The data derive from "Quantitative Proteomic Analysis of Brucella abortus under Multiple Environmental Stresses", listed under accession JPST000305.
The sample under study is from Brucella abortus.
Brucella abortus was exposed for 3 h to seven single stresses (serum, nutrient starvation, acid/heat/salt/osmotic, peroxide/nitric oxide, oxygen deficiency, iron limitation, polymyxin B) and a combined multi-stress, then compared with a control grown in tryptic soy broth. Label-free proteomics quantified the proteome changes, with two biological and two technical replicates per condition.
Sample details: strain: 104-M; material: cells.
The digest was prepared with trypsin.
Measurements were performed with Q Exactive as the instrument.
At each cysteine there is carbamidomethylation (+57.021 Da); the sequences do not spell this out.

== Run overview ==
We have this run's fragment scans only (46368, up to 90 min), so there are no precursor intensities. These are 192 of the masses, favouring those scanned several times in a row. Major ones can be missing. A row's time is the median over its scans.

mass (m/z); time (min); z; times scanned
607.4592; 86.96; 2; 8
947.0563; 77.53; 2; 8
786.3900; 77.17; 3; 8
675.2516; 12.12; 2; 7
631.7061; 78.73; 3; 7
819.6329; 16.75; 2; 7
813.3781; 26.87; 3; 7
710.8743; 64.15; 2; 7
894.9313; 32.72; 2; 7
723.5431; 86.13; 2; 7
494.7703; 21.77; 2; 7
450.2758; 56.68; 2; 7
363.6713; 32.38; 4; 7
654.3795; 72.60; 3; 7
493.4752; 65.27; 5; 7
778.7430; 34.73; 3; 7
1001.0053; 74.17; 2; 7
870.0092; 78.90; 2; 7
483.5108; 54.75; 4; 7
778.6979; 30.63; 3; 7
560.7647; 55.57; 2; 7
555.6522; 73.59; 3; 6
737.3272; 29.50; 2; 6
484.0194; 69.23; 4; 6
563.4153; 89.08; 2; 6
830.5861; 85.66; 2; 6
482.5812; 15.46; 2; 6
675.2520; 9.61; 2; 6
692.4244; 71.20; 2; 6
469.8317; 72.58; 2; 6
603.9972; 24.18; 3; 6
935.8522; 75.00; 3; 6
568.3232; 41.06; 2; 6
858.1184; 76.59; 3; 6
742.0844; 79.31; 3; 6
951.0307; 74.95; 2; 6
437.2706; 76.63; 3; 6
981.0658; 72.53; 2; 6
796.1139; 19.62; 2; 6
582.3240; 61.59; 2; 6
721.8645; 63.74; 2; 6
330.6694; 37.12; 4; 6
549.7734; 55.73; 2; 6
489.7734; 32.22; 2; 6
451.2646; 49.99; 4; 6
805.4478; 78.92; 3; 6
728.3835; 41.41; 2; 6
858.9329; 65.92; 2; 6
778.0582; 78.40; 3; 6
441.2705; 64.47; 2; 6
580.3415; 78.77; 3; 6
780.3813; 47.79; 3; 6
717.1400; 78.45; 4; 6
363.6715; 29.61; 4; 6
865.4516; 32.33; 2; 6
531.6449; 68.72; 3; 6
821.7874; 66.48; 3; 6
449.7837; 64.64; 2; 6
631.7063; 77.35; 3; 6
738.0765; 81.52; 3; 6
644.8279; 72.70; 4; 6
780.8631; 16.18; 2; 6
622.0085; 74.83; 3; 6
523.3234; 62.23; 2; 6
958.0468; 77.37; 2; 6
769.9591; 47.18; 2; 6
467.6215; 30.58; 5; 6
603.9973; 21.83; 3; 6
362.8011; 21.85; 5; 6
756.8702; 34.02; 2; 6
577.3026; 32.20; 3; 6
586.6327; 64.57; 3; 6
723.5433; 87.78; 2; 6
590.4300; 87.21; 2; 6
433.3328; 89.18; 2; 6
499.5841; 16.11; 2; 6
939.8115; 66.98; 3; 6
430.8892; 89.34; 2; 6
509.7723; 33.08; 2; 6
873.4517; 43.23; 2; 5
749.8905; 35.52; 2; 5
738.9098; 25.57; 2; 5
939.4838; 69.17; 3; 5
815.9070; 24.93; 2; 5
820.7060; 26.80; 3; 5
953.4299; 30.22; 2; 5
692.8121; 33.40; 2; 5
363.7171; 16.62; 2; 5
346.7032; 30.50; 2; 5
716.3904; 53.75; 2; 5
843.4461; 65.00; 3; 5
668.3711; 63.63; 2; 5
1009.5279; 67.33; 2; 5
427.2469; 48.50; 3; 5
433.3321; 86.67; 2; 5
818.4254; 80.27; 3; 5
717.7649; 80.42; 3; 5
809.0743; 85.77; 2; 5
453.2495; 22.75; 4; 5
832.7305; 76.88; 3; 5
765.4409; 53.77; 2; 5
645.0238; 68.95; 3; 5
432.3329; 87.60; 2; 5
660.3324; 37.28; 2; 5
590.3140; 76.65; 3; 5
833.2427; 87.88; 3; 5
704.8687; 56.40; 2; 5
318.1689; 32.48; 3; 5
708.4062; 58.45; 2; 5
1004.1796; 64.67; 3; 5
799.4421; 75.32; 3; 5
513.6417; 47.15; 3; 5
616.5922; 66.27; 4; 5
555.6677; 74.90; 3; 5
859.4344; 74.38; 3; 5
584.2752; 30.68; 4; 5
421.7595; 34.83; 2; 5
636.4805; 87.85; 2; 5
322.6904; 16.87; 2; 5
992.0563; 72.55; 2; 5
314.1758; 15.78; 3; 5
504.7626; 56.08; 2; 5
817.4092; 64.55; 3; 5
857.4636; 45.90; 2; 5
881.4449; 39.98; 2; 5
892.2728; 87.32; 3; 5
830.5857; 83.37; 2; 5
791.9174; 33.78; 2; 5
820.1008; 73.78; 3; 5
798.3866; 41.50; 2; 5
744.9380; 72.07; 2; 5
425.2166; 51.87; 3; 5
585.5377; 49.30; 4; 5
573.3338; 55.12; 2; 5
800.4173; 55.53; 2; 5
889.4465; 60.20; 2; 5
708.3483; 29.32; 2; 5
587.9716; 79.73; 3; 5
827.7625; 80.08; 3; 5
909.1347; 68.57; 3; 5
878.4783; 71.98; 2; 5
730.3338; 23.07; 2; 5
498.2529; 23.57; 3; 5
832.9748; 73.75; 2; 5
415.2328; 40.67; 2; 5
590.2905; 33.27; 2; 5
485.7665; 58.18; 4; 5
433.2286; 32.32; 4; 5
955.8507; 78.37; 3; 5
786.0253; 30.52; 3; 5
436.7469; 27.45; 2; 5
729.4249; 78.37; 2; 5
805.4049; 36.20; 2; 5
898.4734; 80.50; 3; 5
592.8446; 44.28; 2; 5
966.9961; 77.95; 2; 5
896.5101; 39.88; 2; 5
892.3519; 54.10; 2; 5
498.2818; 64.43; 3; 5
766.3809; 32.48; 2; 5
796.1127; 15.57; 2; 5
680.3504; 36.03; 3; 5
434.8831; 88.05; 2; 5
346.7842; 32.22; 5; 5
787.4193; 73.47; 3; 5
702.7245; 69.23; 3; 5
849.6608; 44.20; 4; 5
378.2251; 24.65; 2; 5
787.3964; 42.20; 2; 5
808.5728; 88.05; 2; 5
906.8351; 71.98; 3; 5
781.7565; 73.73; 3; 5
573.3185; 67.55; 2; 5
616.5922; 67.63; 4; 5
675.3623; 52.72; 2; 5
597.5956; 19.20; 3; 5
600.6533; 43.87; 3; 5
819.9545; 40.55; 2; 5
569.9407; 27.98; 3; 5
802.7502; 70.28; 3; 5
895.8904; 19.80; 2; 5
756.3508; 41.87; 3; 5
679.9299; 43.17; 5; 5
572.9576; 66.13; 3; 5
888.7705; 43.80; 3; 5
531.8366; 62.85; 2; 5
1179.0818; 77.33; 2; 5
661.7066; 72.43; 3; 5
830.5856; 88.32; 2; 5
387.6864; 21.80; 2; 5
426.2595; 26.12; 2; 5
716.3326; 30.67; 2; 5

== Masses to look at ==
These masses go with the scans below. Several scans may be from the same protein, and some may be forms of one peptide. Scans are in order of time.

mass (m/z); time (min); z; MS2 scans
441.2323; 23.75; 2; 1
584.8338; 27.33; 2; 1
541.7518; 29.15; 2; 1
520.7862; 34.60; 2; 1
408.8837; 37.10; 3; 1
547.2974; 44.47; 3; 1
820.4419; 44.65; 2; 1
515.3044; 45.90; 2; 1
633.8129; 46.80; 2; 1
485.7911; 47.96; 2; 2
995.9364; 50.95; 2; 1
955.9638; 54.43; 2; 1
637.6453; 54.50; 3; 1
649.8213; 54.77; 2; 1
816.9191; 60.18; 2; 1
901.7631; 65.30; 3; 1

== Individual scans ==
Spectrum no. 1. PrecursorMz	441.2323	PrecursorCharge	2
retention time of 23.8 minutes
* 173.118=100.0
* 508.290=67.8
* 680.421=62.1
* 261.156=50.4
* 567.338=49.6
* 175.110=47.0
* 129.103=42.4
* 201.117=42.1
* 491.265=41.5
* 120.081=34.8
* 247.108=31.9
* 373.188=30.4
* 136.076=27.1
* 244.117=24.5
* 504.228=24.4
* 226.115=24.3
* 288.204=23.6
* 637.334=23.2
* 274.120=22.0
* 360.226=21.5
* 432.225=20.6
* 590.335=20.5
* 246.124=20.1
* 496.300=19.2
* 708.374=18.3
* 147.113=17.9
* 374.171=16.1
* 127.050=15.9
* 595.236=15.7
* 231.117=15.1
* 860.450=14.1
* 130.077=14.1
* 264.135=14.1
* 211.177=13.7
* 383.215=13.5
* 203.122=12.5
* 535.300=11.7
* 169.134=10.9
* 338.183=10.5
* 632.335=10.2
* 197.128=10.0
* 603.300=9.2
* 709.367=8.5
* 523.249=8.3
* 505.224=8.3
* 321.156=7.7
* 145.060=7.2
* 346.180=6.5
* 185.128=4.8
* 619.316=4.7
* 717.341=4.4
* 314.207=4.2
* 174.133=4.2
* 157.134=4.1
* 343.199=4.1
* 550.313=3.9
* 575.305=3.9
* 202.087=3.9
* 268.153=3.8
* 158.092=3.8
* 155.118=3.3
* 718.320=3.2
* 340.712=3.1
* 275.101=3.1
Call: QYVMVNK (prob. 99%)
Fragment annotation: 129.103 y1-H2O; 136.076 Y immonium; 147.113 y1; 261.156 y2; 264.135 a2; 274.120 b2-H2O; 275.101 b2-NH3; 343.199 y3-NH3; 360.226 y3; 373.188 b3-H2O; 374.171 b3-NH3; 432.225 precursor-H2O++; 491.265 y4; 504.228 b4-H2O; 590.335 y5; 603.300 b5-H2O; 717.341 b6-H2O; 718.320 b6-NH3

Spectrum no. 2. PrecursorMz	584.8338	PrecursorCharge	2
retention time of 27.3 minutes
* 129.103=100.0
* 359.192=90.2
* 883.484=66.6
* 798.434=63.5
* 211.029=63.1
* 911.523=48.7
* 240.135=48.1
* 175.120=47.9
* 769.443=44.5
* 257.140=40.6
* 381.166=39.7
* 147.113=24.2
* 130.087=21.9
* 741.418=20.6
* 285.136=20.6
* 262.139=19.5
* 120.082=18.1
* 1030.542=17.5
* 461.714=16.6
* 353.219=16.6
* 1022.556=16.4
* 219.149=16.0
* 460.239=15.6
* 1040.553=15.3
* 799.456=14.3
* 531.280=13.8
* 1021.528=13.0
Call: KEIGPIATPDK (prob. 99%)
Fragment annotation: 129.103 y1-H2O; 130.087 y1-NH3; 147.113 y1; 240.135 b2-H2O; 257.140 y5-H2O++; 262.139 y2; 353.219 b3-H2O; 359.192 y3; 460.239 y4; 531.280 y5; 741.418 y7; 798.434 y8; 911.523 y9; 1022.556 b10; 1040.553 y10

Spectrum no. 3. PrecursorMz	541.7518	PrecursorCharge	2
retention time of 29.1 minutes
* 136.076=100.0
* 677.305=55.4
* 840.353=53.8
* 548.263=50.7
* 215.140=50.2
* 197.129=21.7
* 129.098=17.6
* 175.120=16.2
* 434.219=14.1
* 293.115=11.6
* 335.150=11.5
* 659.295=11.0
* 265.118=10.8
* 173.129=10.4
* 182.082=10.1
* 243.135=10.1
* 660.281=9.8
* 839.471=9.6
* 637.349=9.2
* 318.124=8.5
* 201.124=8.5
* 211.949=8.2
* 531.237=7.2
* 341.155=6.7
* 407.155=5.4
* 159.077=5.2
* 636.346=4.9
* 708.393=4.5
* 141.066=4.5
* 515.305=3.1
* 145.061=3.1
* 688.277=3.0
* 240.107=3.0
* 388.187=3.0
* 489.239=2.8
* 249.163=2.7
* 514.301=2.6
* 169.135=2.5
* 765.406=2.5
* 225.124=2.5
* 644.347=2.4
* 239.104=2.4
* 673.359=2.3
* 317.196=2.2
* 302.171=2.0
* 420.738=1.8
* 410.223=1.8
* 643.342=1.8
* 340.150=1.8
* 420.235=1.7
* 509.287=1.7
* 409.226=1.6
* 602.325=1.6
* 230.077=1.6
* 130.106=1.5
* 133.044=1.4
Call: ELYENVCR (prob. 99%)
Fragment annotation: 133.044 C(cam) immonium; 136.076 Y immonium; 175.120 y1; 215.140 a2; 225.124 b2-H2O; 243.135 b2; 265.118 YE-CO internal; 293.115 YE internal; 318.124 y2-NH3; 335.150 y2; 388.187 b3-H2O; 407.155 YEN internal; 434.219 y3; 531.237 y4-NH3; 548.263 y4; 659.295 y5-H2O; 660.281 y5-NH3; 677.305 y5

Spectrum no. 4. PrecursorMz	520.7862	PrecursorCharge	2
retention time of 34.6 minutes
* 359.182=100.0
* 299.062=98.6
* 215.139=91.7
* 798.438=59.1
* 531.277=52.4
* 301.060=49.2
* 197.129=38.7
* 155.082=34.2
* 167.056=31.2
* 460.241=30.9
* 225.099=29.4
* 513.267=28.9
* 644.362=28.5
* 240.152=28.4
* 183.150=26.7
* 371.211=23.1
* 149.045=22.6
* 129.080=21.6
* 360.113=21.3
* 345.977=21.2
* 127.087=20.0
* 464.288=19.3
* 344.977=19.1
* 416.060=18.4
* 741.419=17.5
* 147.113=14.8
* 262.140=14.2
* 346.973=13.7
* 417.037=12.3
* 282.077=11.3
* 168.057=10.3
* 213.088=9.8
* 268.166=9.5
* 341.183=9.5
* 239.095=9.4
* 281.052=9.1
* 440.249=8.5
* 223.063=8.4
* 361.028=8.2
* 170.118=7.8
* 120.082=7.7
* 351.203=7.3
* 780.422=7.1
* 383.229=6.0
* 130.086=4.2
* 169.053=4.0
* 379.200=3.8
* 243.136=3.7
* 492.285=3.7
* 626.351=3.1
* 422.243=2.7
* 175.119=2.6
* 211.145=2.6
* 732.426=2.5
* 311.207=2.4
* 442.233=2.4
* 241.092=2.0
Against scan 2, the neutral mass is about 128.10 Da lighter. Recurring here: scan 2's y1, y2, y4, y5, y7 and y8.
Call: EIGPIATPDK (prob. 99%)
Fragment annotation: 130.086 y1-NH3; 147.113 y1; 215.139 a2; 243.136 b2; 262.140 y2; 268.166 IGP internal; 341.183 y3-H2O; 371.211 y7++; 379.200 b4-H2O; 383.229 PIAT internal; 442.233 y4-H2O; 460.241 y4; 492.285 b5-H2O; 513.267 y5-H2O; 531.277 y5; 626.351 y6-H2O; 644.362 y6; 741.419 y7; 780.422 y8-H2O; 798.438 y8

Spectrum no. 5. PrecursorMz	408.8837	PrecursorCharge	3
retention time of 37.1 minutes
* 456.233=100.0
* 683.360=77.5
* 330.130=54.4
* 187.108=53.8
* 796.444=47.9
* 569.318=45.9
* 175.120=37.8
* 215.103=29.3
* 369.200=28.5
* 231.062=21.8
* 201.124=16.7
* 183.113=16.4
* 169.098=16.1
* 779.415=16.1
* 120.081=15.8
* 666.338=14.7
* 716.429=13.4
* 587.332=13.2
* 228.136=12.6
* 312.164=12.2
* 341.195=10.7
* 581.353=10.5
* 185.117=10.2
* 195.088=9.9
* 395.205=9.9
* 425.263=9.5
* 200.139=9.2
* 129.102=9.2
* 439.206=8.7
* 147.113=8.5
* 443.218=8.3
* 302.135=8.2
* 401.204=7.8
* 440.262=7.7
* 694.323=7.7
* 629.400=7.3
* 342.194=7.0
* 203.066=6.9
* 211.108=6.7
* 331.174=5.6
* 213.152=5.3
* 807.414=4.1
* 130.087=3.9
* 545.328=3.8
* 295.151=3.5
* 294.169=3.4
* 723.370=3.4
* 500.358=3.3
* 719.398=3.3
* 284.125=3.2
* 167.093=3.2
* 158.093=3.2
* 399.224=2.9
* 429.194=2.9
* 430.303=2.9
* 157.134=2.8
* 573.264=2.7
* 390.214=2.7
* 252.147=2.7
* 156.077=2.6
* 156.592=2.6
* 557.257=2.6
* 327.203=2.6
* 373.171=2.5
Call: VDDVLNISGHR (prob. 99%)
Fragment annotation: 156.592 y2++; 158.093 y1-NH3; 167.093 GH-CO internal; 175.120 y1; 183.113 IS-H2O internal; 187.108 a2; 195.088 GH internal; 200.139 LN-CO internal; 201.124 IS internal; 203.066 DD-CO internal; 215.103 b2; 228.136 LN internal; 231.062 DD internal; 294.169 y2-H2O; 295.151 y2-NH3; 302.135 a3; 327.203 VLN internal; 330.130 b3; 369.200 y3; 390.214 y7-NH3++; 439.206 y4-NH3; 443.218 DDVL internal; 456.233 y4; 569.318 y5; 666.338 y6-NH3; 683.360 y6; 779.415 y7-NH3; 796.444 y7
Likely also present: HSLGLSSDVAIK, charge 3, m/z 409.56; its peaks: 147.113 y1; 395.205 b4; 430.303 y4; 545.328 y5; 719.398 y7

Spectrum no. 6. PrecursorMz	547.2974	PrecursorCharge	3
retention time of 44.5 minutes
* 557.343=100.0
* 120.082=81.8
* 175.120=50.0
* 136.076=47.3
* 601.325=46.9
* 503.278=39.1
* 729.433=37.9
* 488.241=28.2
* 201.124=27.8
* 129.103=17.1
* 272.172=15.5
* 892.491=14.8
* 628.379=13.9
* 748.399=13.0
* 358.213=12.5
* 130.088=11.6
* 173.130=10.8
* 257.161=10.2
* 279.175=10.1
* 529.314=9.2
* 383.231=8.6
Call: HHVNIFYTAPTALR (prob. 99%)
Fragment annotation: 120.082 F immonium; 136.076 Y immonium; 175.120 y1; 279.175 y5++; 383.231 PTAL internal; 488.241 b4; 557.343 y5; 601.325 b5; 628.379 y6; 729.433 y7; 748.399 b6; 892.491 y8

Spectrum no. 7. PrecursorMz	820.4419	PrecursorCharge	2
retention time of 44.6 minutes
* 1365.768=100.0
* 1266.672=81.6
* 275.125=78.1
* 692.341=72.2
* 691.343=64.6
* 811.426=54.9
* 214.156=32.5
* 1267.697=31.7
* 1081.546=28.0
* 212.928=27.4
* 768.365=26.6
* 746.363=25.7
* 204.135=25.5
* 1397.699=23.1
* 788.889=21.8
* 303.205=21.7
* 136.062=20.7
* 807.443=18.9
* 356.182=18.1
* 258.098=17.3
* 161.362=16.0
Call: HHVNIFYTAPTALR (prob. 60%)
Fragment annotation: 275.125 b2; 356.182 b3-H2O; 811.426 precursor-H2O++; 1266.672 y11; 1365.768 y12

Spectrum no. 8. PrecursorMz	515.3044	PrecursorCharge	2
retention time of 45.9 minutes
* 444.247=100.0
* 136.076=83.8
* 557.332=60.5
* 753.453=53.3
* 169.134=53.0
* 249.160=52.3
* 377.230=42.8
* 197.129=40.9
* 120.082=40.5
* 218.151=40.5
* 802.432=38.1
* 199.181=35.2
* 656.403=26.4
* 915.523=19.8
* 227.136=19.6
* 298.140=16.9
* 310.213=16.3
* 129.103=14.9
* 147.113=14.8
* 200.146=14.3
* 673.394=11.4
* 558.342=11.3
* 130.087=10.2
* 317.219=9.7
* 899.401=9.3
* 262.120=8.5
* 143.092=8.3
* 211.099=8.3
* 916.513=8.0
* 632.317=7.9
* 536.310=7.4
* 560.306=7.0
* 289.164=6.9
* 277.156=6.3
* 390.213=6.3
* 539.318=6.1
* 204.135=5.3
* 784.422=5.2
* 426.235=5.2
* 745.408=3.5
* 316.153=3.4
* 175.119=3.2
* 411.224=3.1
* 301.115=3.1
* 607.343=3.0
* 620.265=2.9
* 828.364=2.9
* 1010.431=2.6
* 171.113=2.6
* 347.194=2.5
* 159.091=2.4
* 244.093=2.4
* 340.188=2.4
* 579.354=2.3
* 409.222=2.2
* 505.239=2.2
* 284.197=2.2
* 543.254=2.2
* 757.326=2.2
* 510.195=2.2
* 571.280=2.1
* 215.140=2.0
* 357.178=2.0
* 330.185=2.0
Call: LYPVLPEAK (prob. 99%)
Fragment annotation: 129.103 y1-H2O; 130.087 y1-NH3; 136.076 Y immonium; 147.113 y1; 169.134 PV-CO internal; 197.129 PV internal; 218.151 y2; 249.160 a2; 277.156 b2; 298.140 PEA internal; 310.213 PVL internal; 340.188 LPE internal; 347.194 y3; 377.230 y7++; 411.224 LPEA internal; 426.235 y4-H2O; 444.247 y4; 536.310 PVLPE internal; 539.318 y5-H2O; 557.332 y5; 607.343 PVLPEA internal; 656.403 y6; 753.453 y7; 916.513 y8
Likely also present: AAFNLQAAHDDWGK, charge 3, m/z 515.25; its peaks: 204.135 y2; 390.213 y3; 505.239 y4; 757.326 y6; 828.364 y7; 899.401 y8

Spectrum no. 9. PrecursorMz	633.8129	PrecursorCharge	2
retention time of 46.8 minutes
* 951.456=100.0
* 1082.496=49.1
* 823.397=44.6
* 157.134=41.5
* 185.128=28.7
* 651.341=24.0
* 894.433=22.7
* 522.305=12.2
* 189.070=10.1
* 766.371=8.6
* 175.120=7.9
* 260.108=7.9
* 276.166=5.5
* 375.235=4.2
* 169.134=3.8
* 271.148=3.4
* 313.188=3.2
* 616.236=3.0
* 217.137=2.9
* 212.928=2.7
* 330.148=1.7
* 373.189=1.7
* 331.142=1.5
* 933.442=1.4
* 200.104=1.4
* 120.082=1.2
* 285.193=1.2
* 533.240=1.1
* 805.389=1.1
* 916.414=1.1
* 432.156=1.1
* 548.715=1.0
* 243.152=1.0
Call: ALMGAGDEFVTR (prob. 99%)
Fragment annotation: 120.082 F immonium; 157.134 a2; 175.120 y1; 185.128 b2; 189.070 MG internal; 260.108 MGA internal; 276.166 y2; 373.189 b4; 375.235 y3; 522.305 y4; 533.240 y10-NH3++; 651.341 y5; 766.371 y6; 805.389 y7-H2O; 823.397 y7; 894.433 y8; 933.442 y9-H2O; 951.456 y9; 1082.496 y10

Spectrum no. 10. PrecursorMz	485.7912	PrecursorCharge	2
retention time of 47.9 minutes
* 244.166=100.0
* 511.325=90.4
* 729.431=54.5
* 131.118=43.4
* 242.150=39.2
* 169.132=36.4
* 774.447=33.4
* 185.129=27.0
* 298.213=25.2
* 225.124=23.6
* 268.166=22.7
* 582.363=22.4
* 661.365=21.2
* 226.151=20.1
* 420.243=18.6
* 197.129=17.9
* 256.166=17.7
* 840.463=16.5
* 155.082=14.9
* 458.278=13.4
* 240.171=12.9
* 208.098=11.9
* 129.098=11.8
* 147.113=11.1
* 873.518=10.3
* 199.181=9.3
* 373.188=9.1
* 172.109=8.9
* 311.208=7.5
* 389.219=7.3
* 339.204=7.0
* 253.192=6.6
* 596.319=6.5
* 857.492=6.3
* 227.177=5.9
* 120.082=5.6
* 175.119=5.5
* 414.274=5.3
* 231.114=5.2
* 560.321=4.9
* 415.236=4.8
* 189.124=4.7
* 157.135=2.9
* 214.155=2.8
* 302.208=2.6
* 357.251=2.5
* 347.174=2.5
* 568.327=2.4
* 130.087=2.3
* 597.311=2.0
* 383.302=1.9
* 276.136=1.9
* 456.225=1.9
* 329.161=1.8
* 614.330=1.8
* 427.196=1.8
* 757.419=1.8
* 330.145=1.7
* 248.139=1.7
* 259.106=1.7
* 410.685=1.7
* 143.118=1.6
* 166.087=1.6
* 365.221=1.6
Call: IQFAPGLPK (prob. 99%)
Fragment annotation: 120.082 F immonium; 130.087 y1-NH3; 147.113 y1; 155.082 PG internal; 214.155 a2; 225.124 b2-NH3; 242.150 b2; 244.166 y2; 248.139 QF-CO internal; 256.166 y5++; 268.166 PGL internal; 276.136 QF internal; 339.204 APGL internal; 347.174 QFA internal; 357.251 y3; 365.221 y7++; 373.188 FAPG internal; 389.219 b3; 414.274 y4; 511.325 y5; 582.363 y6; 596.319 b6-H2O; 614.330 b6; 729.431 y7; 840.463 y8-NH3; 857.492 y8

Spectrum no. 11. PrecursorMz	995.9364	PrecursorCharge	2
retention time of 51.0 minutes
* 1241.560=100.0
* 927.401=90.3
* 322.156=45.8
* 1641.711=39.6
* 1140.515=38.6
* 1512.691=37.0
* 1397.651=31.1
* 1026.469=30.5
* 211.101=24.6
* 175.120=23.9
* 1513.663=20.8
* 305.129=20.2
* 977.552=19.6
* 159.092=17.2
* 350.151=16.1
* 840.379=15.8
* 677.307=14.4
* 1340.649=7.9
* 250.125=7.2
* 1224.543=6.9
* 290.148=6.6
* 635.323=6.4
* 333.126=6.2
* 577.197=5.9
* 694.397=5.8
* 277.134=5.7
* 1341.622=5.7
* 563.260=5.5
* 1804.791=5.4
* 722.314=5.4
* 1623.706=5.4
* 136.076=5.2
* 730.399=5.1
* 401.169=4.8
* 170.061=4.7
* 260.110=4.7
Call: WYEDGVTNVSYNCIDR (prob. 99%)
Fragment annotation: 136.076 Y immonium; 159.092 W immonium; 175.120 y1; 290.148 y2; 322.156 a2; 350.151 b2; 401.169 EDGV internal; 563.260 y4; 677.307 y5; 840.379 y6; 927.401 y7; 1026.469 y8; 1140.515 y9; 1224.543 y10-NH3; 1241.560 y10; 1340.649 y11; 1397.651 y12; 1512.691 y13; 1623.706 y14-H2O; 1641.711 y14; 1804.791 y15

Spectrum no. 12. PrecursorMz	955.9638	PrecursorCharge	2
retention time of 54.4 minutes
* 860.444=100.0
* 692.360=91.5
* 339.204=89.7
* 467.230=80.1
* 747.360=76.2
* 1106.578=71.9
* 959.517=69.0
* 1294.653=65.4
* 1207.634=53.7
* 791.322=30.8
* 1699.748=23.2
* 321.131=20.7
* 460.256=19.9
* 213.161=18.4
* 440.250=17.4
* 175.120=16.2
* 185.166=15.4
Call: IVDCESTFVITADEGVR (prob. 99%)
Fragment annotation: 175.120 y1; 185.166 a2; 213.161 b2; 460.256 y4; 747.360 y7; 860.444 y8; 959.517 y9; 1106.578 y10; 1207.634 y11; 1294.653 y12

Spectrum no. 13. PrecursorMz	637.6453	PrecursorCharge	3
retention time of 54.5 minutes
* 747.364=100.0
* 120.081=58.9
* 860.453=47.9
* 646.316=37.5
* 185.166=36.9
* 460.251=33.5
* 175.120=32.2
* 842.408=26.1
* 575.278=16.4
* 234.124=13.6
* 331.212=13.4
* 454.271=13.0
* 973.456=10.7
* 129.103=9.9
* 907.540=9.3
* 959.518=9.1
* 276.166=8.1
Same neutral mass as scan 12, at another charge and at about the same time. Shared peaks include that scan's y1, y4, y7, y8 and y9.
Call: IVDCESTFVITADEGVR (prob. 99%)
Fragment annotation: 120.081 F immonium; 175.120 y1; 185.166 a2; 331.212 y3; 460.251 y4; 575.278 y5; 646.316 y6; 747.364 y7; 860.453 y8; 959.518 y9

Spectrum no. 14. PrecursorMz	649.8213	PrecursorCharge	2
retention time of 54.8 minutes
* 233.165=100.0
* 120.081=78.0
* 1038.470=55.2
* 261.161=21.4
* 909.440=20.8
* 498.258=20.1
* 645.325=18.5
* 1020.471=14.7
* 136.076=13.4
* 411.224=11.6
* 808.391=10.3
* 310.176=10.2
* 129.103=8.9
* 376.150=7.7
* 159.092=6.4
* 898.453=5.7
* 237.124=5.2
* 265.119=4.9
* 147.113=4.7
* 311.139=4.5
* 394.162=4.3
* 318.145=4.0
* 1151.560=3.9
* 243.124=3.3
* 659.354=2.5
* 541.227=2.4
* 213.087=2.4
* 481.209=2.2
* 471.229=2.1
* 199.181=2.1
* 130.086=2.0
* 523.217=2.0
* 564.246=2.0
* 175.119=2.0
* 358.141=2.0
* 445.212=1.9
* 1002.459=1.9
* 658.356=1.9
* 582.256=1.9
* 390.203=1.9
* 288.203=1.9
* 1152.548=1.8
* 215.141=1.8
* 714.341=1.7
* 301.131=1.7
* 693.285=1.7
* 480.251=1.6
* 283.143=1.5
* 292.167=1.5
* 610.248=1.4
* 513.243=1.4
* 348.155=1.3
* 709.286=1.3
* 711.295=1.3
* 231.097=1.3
Call: FIETYFSTYK (prob. 99%)
Fragment annotation: 120.081 F immonium; 129.103 y1-H2O; 130.086 y1-NH3; 136.076 Y immonium; 147.113 y1; 213.087 ET-H2O internal; 231.097 ET internal; 233.165 a2; 237.124 TY-CO internal; 261.161 b2; 265.119 TY internal; 283.143 YF-CO internal; 292.167 y2-H2O; 310.176 y2; 311.139 YF internal; 376.150 ETY-H2O internal; 390.203 b3; 394.162 ETY internal; 411.224 y3; 480.251 y4-H2O; 498.258 y4; 541.227 ETYF internal; 645.325 y5; 808.391 y6; 909.440 y7; 1020.471 y8-H2O; 1038.470 y8; 1151.560 y9

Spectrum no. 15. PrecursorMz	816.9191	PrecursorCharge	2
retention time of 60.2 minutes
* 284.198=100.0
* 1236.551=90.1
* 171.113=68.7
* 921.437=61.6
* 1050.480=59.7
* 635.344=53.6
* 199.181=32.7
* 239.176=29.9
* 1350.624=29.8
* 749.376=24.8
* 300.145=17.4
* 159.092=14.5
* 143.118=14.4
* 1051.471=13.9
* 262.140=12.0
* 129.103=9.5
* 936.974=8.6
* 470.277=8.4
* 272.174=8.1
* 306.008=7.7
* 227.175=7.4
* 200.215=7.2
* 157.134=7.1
Call: VAIIWEGDNPYIDK (prob. 99%)
Fragment annotation: 129.103 y1-H2O; 143.118 a2; 159.092 W immonium; 171.113 b2; 199.181 II-CO internal; 227.175 II internal; 262.140 y2; 284.198 b3; 635.344 y5; 749.376 y6; 921.437 y8; 1050.480 y9; 1236.551 y10

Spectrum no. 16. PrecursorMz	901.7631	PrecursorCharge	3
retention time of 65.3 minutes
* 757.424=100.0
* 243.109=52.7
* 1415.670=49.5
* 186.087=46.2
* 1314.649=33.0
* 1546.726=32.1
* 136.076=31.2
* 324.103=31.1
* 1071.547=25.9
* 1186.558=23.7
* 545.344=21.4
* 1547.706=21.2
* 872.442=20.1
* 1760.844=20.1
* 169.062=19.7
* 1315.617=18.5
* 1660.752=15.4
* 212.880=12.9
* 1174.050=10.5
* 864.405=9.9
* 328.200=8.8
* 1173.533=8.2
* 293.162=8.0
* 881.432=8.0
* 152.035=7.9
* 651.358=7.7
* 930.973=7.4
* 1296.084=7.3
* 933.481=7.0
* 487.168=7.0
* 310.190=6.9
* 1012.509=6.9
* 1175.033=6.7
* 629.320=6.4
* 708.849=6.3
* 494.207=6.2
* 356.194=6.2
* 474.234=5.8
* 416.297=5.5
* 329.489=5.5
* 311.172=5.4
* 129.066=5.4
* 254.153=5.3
Call: GQGIYCYVTLMTGADAQDPDELRK selected as M+2 (prob. 99%)
Fragment annotation: 129.066 GA internal; 136.076 Y immonium; 169.062 b2-NH3; 186.087 b2; 243.109 b3; 324.103 YC internal; 328.200 a4; 356.194 b4; 416.297 y3; 487.168 YCY internal; 494.207 GIYC internal; 545.344 y4; 757.424 y6; 872.442 y7; 1071.547 y9; 1173.533 y20++; 1186.558 y10; 1314.649 y12; 1415.670 y13; 1546.726 y14; 1760.844 y16

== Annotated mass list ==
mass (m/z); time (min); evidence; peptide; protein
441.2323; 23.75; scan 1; QYVMVNK; acsA
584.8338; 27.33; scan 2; KEIGPIATPDK; acsA
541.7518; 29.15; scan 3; ELYENVCR; acsA
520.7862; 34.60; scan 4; EIGPIATPDK; acsA
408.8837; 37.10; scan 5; VDDVLNISGHR; acsA
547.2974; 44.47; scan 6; HHVNIFYTAPTALR; acsA
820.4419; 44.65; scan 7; HHVNIFYTAPTALR (uncertain); acsA, if the peptide is right
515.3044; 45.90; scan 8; LYPVLPEAK; acsA
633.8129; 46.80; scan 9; ALMGAGDEFVTR; acsA
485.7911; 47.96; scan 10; IQFAPGLPK; acsA
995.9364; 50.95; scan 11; WYEDGVTNVSYNCIDR; acsA
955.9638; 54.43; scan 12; IVDCESTFVITADEGVR; acsA
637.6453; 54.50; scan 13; IVDCESTFVITADEGVR; acsA
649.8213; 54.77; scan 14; FIETYFSTYK; acsA
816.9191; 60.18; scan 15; VAIIWEGDNPYIDK; acsA
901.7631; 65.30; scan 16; GQGIYCYVTLMTGADAQDPDELRK selected as M+2; acsA

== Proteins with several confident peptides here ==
- Scans 1, 2, 3, 4, 5, 6, 8, 9, 10, 11, 12, 13, 14, 15 and 16: 14 peptides of Acetyl-coenzyme A synthetase (acsA, Q57B76). These scans cover residues 5-13, 67-82, 91-104, 110-117, 173-189, 210-216, 349-374, 484-493, 516-526, 556-579 and 587-606 of its 651 residues. Scan 7 may belong here too.